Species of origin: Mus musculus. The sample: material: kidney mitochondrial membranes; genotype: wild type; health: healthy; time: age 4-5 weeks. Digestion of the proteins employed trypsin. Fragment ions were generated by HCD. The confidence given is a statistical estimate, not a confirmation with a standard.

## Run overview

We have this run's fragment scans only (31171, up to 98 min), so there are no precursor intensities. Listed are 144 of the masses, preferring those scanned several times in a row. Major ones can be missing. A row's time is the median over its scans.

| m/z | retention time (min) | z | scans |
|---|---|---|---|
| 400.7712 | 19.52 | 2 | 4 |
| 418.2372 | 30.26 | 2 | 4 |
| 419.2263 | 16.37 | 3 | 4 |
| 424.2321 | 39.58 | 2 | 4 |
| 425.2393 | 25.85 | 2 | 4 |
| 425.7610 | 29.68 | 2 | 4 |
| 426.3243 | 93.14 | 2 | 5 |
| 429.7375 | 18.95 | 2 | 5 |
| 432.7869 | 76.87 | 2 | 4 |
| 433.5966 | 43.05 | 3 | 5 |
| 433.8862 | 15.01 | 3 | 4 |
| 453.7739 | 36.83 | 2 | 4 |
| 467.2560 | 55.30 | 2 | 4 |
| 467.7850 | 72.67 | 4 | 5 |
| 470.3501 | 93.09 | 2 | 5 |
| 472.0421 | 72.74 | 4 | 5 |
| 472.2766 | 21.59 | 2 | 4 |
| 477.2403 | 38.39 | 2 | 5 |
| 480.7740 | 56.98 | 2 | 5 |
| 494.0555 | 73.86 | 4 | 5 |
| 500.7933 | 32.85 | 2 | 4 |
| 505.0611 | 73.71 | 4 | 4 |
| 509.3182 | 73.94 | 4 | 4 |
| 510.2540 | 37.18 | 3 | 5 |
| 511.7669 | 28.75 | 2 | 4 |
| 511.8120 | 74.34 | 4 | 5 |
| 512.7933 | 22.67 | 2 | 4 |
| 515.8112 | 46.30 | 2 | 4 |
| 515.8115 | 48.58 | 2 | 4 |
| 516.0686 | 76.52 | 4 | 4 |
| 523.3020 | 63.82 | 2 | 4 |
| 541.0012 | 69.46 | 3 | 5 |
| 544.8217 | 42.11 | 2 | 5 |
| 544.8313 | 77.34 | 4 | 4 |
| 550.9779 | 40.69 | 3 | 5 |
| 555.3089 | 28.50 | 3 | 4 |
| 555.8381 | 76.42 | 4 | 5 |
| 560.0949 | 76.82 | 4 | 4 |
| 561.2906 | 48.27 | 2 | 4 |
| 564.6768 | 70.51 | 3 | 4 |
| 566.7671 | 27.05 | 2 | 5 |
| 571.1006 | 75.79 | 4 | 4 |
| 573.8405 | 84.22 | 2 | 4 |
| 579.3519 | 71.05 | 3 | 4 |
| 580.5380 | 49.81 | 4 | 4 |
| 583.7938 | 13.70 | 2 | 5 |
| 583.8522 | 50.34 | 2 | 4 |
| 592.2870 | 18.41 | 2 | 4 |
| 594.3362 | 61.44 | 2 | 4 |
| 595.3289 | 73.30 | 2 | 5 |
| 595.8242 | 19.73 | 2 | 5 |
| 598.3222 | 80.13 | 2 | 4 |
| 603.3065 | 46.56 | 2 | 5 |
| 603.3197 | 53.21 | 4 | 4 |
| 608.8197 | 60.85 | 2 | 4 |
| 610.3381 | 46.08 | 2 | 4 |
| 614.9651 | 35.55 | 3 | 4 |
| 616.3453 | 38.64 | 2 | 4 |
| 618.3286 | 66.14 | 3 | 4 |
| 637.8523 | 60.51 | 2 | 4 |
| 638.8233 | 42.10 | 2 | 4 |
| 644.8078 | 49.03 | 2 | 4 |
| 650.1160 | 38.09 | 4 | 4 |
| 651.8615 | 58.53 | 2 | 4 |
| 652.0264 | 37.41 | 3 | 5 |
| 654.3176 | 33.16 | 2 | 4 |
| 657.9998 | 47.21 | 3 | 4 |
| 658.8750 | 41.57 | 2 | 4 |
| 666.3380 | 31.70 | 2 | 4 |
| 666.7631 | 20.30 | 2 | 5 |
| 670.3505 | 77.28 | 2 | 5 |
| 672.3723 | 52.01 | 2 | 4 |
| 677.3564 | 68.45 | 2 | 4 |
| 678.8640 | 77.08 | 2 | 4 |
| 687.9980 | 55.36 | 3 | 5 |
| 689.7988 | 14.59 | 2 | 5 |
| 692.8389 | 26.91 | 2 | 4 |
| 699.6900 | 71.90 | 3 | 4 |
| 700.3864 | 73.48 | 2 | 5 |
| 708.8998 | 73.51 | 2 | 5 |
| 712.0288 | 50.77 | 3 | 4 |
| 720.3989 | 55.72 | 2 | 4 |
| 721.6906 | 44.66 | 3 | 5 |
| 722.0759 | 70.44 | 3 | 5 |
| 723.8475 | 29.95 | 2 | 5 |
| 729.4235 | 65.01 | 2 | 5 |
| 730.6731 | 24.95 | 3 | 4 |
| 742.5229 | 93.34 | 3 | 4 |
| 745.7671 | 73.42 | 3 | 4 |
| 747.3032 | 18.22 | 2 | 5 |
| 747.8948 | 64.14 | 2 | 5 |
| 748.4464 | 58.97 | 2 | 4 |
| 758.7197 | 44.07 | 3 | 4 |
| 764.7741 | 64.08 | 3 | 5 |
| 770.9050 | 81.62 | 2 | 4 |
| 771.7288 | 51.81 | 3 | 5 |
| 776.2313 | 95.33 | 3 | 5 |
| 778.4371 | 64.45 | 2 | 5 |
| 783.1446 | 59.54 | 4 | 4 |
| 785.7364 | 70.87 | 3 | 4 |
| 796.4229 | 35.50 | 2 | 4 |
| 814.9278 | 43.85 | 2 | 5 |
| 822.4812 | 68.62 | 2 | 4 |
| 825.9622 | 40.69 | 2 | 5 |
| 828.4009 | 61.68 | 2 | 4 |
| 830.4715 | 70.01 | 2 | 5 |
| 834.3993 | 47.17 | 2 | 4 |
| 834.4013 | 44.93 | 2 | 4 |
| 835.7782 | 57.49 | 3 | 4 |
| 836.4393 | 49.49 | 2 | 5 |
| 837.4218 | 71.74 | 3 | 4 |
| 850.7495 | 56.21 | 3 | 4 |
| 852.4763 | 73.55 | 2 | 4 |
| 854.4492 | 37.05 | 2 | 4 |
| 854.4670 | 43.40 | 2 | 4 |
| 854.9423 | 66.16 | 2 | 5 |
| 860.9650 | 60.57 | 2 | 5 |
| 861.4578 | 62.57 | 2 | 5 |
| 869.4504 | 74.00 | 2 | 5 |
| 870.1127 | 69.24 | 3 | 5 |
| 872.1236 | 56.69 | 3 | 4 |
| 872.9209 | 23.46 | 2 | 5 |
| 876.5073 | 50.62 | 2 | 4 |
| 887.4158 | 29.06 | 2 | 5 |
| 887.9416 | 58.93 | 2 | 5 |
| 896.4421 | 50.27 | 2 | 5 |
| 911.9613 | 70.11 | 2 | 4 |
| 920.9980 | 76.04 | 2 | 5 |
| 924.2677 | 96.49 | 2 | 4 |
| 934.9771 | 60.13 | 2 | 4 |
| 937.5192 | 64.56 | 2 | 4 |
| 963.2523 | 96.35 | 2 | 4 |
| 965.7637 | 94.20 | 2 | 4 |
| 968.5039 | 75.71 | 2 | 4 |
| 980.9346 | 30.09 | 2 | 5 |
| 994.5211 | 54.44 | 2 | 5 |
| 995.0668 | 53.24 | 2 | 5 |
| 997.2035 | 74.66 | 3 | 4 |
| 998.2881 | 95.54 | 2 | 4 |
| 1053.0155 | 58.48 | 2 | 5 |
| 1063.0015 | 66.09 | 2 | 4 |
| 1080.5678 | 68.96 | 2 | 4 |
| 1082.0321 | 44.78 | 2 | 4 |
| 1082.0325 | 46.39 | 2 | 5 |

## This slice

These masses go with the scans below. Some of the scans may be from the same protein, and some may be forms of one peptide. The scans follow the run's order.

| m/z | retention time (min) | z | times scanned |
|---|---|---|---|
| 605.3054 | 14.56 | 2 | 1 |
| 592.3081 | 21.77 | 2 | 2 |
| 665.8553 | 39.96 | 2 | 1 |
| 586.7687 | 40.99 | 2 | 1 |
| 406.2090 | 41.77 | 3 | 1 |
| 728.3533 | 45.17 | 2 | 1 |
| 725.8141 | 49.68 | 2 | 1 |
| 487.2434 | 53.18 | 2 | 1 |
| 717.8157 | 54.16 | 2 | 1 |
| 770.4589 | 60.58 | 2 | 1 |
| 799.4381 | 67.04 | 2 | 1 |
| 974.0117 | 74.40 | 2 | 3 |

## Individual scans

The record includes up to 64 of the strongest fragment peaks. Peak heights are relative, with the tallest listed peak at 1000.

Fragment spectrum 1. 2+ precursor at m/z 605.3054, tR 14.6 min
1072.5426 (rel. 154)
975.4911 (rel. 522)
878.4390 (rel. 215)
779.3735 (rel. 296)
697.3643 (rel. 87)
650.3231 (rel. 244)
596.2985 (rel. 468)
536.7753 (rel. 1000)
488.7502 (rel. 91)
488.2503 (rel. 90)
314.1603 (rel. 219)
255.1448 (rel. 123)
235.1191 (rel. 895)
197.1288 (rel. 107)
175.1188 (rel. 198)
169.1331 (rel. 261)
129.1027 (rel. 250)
Interpreted peaks:
y10²⁺	536.78
b2	235.12
y9	975.49
prec-H2O²⁺	596.30
y7	779.37
int(PV-CO)	169.13
y6	650.32
b3-H2O	314.16
y8	878.44
y1	175.12
y10	1072.54
y2-NH3	255.14
int(PV)	197.13
y9²⁺ 13C	488.75
y9²⁺	488.25
Suggested sequence: HPPVEGSYAPR
ID confidence: 99%

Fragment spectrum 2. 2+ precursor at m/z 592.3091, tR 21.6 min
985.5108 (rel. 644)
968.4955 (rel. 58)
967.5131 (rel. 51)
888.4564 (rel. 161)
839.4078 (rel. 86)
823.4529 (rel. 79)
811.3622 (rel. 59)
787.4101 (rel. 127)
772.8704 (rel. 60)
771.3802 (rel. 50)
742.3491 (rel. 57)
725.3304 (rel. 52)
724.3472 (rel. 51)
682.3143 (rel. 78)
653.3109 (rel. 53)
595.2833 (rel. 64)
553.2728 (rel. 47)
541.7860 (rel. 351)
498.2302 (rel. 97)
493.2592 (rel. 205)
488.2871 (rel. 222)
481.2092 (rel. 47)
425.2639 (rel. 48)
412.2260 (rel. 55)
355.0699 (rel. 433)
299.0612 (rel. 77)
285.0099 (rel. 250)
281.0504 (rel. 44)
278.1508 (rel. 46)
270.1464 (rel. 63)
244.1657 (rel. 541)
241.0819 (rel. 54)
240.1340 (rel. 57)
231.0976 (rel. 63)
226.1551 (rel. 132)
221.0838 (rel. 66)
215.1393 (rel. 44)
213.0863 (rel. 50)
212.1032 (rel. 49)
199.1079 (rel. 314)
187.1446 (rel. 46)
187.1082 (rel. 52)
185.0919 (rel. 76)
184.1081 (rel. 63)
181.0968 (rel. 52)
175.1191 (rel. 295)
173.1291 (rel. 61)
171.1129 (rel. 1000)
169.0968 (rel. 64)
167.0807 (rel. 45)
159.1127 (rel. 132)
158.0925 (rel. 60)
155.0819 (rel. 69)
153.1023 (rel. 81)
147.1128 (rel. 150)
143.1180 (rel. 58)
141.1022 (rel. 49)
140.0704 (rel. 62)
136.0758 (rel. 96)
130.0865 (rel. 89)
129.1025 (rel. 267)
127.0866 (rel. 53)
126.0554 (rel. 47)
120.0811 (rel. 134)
Interpreted peaks:
a2	171.11
y9	985.51
y2	244.17
y10²⁺	541.79
b2	199.11
y1-H2O	129.10
y4	488.29
y9²⁺	493.26
y8	888.46
y1	147.11
imm. F	120.08
y2-H2O	226.16
y7	787.41
int(PTGNQ)	498.23
y1-NH3	130.09
int(PPTGNQ)	595.28
b2-H2O	181.10
b3-H2O	278.15
Suggested sequence: TPPTGNQPFPK
ID confidence: 99%

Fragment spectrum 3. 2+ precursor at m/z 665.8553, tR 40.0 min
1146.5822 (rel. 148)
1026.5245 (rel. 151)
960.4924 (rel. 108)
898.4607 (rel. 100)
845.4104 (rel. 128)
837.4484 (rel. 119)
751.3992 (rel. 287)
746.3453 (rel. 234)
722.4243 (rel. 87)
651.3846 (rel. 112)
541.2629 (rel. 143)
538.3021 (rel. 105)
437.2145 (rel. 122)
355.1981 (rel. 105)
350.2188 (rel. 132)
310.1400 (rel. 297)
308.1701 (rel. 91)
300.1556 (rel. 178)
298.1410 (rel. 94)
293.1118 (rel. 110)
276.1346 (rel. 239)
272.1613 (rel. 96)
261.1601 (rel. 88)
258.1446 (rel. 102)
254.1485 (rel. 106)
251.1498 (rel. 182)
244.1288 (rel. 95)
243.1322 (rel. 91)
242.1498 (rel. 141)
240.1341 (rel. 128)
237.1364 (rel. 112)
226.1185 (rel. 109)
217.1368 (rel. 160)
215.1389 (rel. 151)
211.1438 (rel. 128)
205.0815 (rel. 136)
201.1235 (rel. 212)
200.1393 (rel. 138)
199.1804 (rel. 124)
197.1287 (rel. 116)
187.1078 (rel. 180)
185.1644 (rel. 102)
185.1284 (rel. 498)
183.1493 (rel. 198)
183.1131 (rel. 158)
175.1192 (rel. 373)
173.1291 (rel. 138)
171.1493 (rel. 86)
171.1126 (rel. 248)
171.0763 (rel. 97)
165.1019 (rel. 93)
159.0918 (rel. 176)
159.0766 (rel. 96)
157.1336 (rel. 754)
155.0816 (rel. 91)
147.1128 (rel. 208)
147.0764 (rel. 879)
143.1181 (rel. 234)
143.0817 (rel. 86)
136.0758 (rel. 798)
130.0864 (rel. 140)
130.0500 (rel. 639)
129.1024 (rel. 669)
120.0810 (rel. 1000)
Interpreted peaks:
y1	147.08
imm. Y	136.08
a2	157.13
y1-NH3	130.05
b2	185.13
y2	310.14
y6	746.35
int(LGE)	300.16
y10	1146.58
int(LVH)	350.22
y7	845.41
int(HLGE)	437.21
y2-NH3	293.11
b3-H2O	254.15
b4-H2O	355.20
b3	272.16
int(HLG)	308.17
b7	722.42
Suggested sequence: LASTLVHLGEYQ
ID confidence: 99%

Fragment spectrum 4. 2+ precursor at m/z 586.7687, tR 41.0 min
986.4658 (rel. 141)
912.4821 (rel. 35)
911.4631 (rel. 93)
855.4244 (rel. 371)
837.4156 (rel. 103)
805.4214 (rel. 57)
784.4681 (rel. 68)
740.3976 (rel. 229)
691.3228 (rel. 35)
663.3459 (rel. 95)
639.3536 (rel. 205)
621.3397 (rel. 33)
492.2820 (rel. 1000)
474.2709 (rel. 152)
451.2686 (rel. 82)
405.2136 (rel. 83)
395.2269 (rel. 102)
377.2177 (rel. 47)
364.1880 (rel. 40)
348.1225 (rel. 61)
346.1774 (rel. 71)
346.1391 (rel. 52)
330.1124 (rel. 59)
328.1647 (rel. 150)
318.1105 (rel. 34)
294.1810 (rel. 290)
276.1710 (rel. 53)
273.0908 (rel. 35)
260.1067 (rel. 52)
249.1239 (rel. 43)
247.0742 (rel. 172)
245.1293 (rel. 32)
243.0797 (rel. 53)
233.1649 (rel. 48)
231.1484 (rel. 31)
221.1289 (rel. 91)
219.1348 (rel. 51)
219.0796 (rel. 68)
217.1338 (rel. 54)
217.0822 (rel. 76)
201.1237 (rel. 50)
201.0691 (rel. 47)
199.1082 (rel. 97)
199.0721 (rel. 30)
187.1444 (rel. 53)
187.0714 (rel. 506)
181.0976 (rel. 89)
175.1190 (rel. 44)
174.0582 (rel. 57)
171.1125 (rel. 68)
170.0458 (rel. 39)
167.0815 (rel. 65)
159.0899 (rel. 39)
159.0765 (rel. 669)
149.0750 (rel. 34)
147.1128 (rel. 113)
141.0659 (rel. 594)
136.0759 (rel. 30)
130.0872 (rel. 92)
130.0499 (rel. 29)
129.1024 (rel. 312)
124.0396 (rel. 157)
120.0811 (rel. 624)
Interpreted peaks:
y4	492.28
a2	159.08
imm. F	120.08
b2	187.07
y7	855.42
y1-H2O	129.10
y2	294.18
y6	740.40
y5	639.35
int(MD)	247.07
y4-H2O	474.27
int(TFP-H2O)	328.16
y8	986.47
y1	147.11
y7-H2O	837.42
y3	395.23
int(PT)	199.11
y1-NH3	130.09
int(TF-CO)	221.13
int(PT-H2O)	181.10
int(DT)	217.08
int(TFP)	346.18
int(MD-CO)	219.08
int(PT-CO)	171.11
int(MDT)	348.12
int(MDT-H2O)	330.11
int(FP-CO)	217.13
y2-H2O	276.17
y3-H2O	377.22
int(TF)	249.12
b3	318.11
y5-H2O	621.34
int(FP)	245.13
int(DT-H2O)	199.07
Suggested sequence: GEMDTFPTFK
ID confidence: 99%

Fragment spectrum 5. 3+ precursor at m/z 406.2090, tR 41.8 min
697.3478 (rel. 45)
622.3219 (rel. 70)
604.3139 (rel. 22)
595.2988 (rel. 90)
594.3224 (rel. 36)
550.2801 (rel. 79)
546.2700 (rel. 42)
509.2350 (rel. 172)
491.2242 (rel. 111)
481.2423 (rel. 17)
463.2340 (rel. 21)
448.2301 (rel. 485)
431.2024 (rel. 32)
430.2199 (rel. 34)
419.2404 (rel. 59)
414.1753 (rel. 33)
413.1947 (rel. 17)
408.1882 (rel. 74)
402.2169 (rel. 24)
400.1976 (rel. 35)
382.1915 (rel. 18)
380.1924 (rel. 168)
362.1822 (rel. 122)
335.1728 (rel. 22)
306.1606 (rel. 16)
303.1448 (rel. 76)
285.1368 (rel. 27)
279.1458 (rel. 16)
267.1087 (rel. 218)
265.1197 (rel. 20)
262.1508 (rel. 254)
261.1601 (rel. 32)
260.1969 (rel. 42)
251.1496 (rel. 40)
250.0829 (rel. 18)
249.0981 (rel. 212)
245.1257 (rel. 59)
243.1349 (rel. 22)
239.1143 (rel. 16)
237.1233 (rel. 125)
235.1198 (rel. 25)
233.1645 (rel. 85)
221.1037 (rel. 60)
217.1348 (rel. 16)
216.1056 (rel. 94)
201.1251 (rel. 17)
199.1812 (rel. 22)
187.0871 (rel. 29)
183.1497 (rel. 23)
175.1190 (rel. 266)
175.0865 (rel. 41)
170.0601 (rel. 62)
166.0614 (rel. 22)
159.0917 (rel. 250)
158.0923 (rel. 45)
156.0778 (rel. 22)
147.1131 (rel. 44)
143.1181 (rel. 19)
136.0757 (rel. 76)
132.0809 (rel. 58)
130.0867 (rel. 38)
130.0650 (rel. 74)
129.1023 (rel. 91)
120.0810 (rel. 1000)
Interpreted peaks:
imm. F	120.08
y3	448.23
y1	175.12
y2	262.15
imm. W	159.09
b2	267.11
b2-H2O	249.10
b4	509.24
b3	380.19
b3-H2O	362.18
b4-H2O	491.22
y3-NH3²⁺	216.11
y4	595.30
int(LF-CO)	233.16
b5	622.32
y2-NH3	245.13
y1-NH3	158.09
int(HL)	251.15
a5	594.32
y3-H2O	430.22
y3-NH3	431.20
int(LF)	261.16
int(LE)	243.13
b5-H2O	604.31
a4	481.24
a2	239.11
Suggested sequence: EHLELFWSR
ID confidence: 99%

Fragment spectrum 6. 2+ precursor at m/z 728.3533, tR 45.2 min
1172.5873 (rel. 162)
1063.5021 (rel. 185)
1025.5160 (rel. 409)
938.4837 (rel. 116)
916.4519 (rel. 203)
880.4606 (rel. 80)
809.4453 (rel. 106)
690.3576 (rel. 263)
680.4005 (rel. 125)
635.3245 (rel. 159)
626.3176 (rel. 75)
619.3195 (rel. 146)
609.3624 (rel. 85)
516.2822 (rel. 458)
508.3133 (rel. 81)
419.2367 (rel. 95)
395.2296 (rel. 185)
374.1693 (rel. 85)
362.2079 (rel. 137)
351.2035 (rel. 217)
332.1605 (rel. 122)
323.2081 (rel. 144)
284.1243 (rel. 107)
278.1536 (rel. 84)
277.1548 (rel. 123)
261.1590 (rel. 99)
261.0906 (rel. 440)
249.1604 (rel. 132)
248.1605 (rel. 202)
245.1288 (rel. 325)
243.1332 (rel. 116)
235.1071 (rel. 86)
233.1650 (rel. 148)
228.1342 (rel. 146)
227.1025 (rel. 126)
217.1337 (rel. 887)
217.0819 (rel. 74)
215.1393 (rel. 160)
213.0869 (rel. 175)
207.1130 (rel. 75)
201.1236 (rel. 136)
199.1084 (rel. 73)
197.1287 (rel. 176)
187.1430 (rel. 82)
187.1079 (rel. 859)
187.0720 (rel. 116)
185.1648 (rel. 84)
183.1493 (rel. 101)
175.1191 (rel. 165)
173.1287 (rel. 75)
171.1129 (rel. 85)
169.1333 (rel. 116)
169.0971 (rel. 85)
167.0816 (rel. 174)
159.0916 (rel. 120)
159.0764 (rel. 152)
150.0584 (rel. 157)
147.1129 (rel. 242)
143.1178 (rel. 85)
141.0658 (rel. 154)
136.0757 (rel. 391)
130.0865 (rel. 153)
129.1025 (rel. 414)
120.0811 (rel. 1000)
Interpreted peaks:
imm. F	120.08
y1-H2O	129.10
y9	1025.52
y1	147.11
y2	248.16
y3	395.23
y10	1172.59
y11²⁺	635.32
y1-NH3	130.09
a2	159.08
int(TLF)	362.21
y6	680.40
int(PFS)	332.16
y8	938.48
b2	187.07
b3	284.12
y7	809.45
y5	609.36
int(EPF)	374.17
y4	508.31
y11-H2O²⁺	626.32
Suggested sequence: GEPFSEEATLFTK
ID confidence: 99%

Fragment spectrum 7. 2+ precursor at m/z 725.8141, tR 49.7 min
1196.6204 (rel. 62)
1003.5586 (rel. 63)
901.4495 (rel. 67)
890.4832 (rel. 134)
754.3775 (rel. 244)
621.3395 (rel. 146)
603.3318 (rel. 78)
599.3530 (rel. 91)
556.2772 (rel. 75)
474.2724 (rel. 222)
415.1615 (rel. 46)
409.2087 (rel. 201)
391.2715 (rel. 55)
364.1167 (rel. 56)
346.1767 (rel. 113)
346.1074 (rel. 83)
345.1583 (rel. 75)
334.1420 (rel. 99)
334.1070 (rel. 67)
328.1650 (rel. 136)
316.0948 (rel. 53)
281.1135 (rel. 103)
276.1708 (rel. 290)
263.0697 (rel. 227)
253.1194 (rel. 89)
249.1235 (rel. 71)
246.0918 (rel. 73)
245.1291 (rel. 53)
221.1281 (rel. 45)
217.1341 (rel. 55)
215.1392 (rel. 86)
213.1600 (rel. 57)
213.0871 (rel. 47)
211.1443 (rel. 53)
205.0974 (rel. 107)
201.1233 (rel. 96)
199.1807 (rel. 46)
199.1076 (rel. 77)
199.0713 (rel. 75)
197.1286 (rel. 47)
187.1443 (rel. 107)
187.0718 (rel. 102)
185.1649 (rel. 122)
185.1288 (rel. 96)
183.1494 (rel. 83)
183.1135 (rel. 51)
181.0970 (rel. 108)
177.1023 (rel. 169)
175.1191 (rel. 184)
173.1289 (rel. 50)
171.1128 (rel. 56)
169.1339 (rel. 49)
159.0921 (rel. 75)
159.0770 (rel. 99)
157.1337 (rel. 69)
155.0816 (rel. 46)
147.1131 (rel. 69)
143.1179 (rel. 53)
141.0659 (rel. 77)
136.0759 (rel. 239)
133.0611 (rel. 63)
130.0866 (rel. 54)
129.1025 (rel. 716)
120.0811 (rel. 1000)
Interpreted peaks:
imm. F	120.08
y6	754.38
int(PTFK)	474.27
y3	409.21
int(PTFKF)	621.34
int(TFP-H2O)	328.17
int(TFP)	346.18
y2	281.11
b2	187.07
a2	159.08
int(M(+15.99)DT-H2O)	346.11
y4	556.28
b3	334.11
y7	901.45
int(M(+15.99)DT)	364.12
b3-H2O	316.09
Suggested sequence: GEM(+15.99)DTFPTFKFD
ID confidence: 90%

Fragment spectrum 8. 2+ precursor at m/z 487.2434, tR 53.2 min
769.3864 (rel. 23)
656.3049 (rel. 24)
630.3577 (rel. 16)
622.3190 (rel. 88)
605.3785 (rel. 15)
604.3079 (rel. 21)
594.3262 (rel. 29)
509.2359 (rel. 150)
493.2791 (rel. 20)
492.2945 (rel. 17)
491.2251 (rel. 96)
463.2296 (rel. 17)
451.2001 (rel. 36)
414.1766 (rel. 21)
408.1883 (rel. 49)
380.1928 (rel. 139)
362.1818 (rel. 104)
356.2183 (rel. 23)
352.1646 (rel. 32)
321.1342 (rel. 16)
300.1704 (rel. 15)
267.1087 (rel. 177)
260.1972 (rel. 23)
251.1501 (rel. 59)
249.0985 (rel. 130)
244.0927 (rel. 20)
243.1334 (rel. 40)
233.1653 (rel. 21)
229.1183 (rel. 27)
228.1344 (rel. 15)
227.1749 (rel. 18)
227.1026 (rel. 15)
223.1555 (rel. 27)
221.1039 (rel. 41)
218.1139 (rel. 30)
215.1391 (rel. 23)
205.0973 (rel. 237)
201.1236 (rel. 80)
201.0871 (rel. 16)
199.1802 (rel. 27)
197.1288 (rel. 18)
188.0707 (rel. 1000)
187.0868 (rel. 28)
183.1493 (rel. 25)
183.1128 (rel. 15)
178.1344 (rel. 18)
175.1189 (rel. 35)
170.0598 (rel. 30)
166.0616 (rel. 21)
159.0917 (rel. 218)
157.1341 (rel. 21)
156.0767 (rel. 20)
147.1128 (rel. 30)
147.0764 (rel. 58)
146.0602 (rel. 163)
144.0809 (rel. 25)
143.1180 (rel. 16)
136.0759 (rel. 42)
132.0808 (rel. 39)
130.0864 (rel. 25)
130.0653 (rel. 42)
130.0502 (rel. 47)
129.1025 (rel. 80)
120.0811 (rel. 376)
Relative to scan 5, the neutral mass is about 243.13 Da lighter. The peaks in common include scan 5's b2, b3, b4 and b5. Shifted by that mass: that scan's y3 to 205.10 (y1 here), y4 to 352.16 (y2 here).
Interpreted peaks:
imm. F	120.08
y1	205.10
imm. W	159.09
b2	267.11
b4	509.24
b3	380.19
b2-H2O	249.10
b3-H2O	362.18
b4-H2O	491.23
b5	622.32
int(HL)	251.15
int(LE)	243.13
y2	352.16
a5	594.33
y1-H2O	187.09
int(HL-CO)	223.16
int(LEL)	356.22
b6	769.39
int(LE-CO)	215.14
b5-H2O	604.31
int(HLEL)	493.28
Suggested sequence: EHLELFW
ID confidence: 98%

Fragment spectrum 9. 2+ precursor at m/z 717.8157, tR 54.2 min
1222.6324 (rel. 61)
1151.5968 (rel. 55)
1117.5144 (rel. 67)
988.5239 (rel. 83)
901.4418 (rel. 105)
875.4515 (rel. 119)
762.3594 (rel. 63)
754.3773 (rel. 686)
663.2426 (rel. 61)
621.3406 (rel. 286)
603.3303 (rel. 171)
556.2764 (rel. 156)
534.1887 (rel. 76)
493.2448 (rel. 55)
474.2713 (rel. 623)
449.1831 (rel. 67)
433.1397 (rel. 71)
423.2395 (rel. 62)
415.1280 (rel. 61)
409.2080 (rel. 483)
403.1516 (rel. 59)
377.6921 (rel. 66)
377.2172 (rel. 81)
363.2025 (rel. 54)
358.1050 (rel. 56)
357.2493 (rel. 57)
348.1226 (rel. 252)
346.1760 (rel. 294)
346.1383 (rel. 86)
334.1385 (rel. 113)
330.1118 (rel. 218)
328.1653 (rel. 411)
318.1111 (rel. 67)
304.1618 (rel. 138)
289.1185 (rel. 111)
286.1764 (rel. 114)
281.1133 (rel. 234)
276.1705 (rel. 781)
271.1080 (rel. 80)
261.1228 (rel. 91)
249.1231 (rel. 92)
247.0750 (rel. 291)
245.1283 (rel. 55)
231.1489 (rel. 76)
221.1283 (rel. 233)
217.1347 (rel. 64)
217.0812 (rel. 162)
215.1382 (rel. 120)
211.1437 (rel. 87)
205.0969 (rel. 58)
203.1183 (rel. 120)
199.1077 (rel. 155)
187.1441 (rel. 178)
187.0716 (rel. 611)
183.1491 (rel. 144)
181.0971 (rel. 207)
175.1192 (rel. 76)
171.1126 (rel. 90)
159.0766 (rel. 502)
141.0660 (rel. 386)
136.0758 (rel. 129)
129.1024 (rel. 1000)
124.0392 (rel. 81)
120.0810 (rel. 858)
Against scan 7, this peptide measures about 16.00 Da lighter. Recurring here: scan 7's b2, y2, y3, y4, y6 and y7. Moved by the same mass: that scan's b3 to 318.11.
Interpreted peaks:
imm. F	120.08
y6	754.38
int(PTFK)	474.27
b2	187.07
a2	159.08
y3	409.21
int(TFP-H2O)	328.17
int(TFP)	346.18
int(PTFKF)	621.34
int(MDT)	348.12
y2	281.11
int(MDT-H2O)	330.11
y4	556.28
y7	901.44
int(TFK)	377.22
b5	534.19
b4	433.14
y9	1117.51
b3	318.11
y6²⁺	377.69
int(FKF)	423.24
b6-H2O	663.24
b4-H2O	415.13
int(FPTF)	493.24
Suggested sequence: GEMDTFPTFKFD
ID confidence: 99%

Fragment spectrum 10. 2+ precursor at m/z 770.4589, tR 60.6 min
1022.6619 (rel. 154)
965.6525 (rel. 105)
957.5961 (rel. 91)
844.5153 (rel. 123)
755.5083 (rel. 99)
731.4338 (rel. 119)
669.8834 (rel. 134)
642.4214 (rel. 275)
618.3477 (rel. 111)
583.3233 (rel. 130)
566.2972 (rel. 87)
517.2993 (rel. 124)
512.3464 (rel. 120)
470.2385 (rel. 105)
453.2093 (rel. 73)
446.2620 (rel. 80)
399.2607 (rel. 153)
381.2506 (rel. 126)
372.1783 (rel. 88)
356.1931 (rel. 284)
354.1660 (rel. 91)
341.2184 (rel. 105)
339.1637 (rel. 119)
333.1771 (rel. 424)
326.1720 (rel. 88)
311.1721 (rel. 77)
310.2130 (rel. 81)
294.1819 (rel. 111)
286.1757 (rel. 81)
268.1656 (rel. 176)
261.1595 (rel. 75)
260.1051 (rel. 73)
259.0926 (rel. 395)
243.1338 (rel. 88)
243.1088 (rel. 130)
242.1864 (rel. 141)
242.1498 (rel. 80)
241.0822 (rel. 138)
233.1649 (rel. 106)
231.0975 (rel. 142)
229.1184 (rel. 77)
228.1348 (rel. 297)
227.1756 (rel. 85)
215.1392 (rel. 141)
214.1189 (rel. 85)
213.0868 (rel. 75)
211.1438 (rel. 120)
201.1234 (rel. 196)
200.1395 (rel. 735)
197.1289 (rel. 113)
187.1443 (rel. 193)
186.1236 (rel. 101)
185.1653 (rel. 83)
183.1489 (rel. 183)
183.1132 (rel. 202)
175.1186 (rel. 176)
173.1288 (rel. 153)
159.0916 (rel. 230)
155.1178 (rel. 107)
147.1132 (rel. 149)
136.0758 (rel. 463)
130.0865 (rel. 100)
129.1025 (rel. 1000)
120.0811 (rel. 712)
Interpreted peaks:
a2	200.14
y3	333.18
b2	228.13
b3	356.19
int(LTA-H2O)	268.17
int(ILTA)	399.26
b5	583.32
y5	517.30
y8	844.52
b3-NH3	339.16
y7	731.43
y6	618.35
int(NLL)	341.22
b4	470.24
y9	957.60
b5-NH3	566.30
int(LTA)	286.18
y4	446.26
b4-NH3	453.21
Suggested sequence: NLQNLLILTAIKAD
ID confidence: 99%

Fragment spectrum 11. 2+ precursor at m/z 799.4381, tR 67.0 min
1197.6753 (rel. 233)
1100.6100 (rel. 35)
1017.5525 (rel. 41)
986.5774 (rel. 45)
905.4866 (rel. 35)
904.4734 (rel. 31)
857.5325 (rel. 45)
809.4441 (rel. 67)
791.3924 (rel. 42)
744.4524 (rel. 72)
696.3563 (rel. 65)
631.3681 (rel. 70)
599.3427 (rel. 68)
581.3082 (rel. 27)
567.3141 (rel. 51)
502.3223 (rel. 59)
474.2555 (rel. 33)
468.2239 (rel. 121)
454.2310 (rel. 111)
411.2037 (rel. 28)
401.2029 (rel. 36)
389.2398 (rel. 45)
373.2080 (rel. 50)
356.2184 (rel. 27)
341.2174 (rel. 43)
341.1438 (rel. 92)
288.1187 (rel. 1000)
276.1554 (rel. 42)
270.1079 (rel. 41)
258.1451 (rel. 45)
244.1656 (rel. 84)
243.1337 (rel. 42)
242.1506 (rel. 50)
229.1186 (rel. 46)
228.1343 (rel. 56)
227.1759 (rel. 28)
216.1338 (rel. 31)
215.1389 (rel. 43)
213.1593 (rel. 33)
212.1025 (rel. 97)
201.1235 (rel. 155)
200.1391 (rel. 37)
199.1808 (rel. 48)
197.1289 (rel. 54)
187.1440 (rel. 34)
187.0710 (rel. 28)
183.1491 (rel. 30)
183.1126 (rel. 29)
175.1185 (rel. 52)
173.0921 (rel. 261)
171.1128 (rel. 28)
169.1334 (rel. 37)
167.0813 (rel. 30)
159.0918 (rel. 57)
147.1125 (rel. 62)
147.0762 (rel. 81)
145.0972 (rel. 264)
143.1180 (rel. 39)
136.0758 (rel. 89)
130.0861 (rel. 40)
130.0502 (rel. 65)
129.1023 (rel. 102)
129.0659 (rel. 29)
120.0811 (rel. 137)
Interpreted peaks:
b3	288.12
a2	145.10
b2	173.09
y10	1197.68
int(DL-CO)	201.12
int(LPNE)	454.23
y1-H2O	129.10
int(PN)	212.10
int(PNE)	341.14
y6	744.45
y5	631.37
y10²⁺	599.34
int(PNELIE)	696.36
y1	147.11
y4	502.32
int(PNELI)	567.31
a4	373.21
int(LI-CO)	199.18
int(DL)	229.12
y7	857.53
y3	389.24
y2-H2O	258.15
y8	986.58
int(EL-CO)	215.14
y2	276.16
int(EL)	243.13
b3-H2O	270.11
y1-NH3	130.09
b4	401.20
y9	1100.61
int(LI)	227.18
int(AD)	187.07
int(ELI)	356.22
Suggested sequence: TADLPNELIELLEK
ID confidence: 99%

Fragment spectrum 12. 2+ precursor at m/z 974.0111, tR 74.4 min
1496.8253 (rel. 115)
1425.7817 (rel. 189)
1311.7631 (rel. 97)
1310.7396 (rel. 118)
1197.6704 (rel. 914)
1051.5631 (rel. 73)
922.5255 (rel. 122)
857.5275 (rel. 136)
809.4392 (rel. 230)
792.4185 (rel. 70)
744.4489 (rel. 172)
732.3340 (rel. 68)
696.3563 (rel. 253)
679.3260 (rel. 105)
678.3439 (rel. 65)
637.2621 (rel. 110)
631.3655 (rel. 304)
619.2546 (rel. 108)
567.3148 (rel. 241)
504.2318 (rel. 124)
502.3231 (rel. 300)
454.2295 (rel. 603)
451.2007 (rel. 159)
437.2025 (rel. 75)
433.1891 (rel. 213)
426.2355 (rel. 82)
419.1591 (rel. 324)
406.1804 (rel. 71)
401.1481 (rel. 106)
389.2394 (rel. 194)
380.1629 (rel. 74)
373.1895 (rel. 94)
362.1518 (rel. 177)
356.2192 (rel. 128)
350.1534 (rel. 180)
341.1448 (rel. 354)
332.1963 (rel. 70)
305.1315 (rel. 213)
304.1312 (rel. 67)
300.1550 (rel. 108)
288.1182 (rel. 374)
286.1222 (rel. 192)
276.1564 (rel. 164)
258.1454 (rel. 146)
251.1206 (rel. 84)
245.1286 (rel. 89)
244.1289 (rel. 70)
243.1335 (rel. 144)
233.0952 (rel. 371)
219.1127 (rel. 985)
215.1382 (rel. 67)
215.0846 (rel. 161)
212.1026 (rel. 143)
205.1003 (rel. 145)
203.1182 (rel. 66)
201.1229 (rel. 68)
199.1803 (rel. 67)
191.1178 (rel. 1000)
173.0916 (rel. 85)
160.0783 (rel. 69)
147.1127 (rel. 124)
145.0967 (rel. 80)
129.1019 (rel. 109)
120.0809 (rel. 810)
Compared with scan 11, the neutral mass is about 349.15 Da heavier. Recurring here: that scan's y1, y2, y3, y4, y5, y6, y7 and y10. Shifted by that mass: that scan's b3 to 637.26 (b6 here).
Interpreted peaks:
a2	191.12
b2	219.11
y10	1197.67
imm. F	120.08
int(LPNE)	454.23
int(TAD)	288.12
int(MT)	233.10
int(PNE)	341.14
int(MTAD)	419.16
y5	631.37
y4	502.32
int(PNELIE)	696.36
int(PNELI)	567.31
b4-H2O	433.19
y3	389.24
int(MTA-H2O)	286.12
y12	1425.78
b3	350.15
int(FMT-H2O)	362.15
y6	744.45
y2	276.16
int(MT-H2O)	215.08
b4	451.20
y2-H2O	258.15
int(MT-CO)	205.10
int(EL)	243.13
int(PN)	212.10
y7	857.53
int(ELI)	356.22
y1	147.11
b5-H2O	504.23
y13	1496.83
b6	637.26
y1-H2O	129.10
b6-H2O	619.25
int(ADL)	300.16
int(TA)	173.09
int(TA-CO)	145.10
int(FMT)	380.16
b7-H2O	732.33
int(EL-CO)	215.14
int(MTA)	304.13
Suggested sequence: AFMTADLPNELIELLEK
ID confidence: 99%

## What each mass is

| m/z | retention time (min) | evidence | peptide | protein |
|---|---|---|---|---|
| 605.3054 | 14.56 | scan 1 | HPPVEGSYAPR | Snd1 |
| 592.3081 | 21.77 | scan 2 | TPPTGNQPFPK | Cltc |
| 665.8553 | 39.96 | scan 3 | LASTLVHLGEYQ | Cltc |
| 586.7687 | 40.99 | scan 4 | GEMDTFPTFK | Atp5pf |
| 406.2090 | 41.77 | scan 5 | EHLELFWSR | Cltc |
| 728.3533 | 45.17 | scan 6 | GEPFSEEATLFTK | Snd1 |
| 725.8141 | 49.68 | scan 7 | GEM(+15.99)DTFPTFKFD | Atp5pf |
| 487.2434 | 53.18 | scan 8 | EHLELFW | Cltc |
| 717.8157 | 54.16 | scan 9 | GEMDTFPTFKFD | Atp5pf |
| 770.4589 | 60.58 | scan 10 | NLQNLLILTAIKAD | Cltc |
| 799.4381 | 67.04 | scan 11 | TADLPNELIELLEK | Cltc |
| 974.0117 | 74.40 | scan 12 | AFMTADLPNELIELLEK | Cltc |

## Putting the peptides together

- Scans 1 and 6: 2 peptides of Staphylococcal nuclease domain-containing protein 1 (Snd1, Q78PY7). These scans cover residues 574-586 and 721-731 of its 910 residues.
- Scans 2, 3, 5, 8, 10, 11 and 12: 7 peptides of Clathrin heavy chain 1 (Cltc, Q68FD5). These scans cover residues 235-245, 994-1010, 1023-1036, 1227-1238 and 1334-1342 of its 1675 residues.
- Scans 4, 7 and 9: 2 peptides of ATP synthase peripheral stalk subunit F6, mitochondrial (Atp5pf, P97450). These scans cover residues 85-96 of its 108 residues.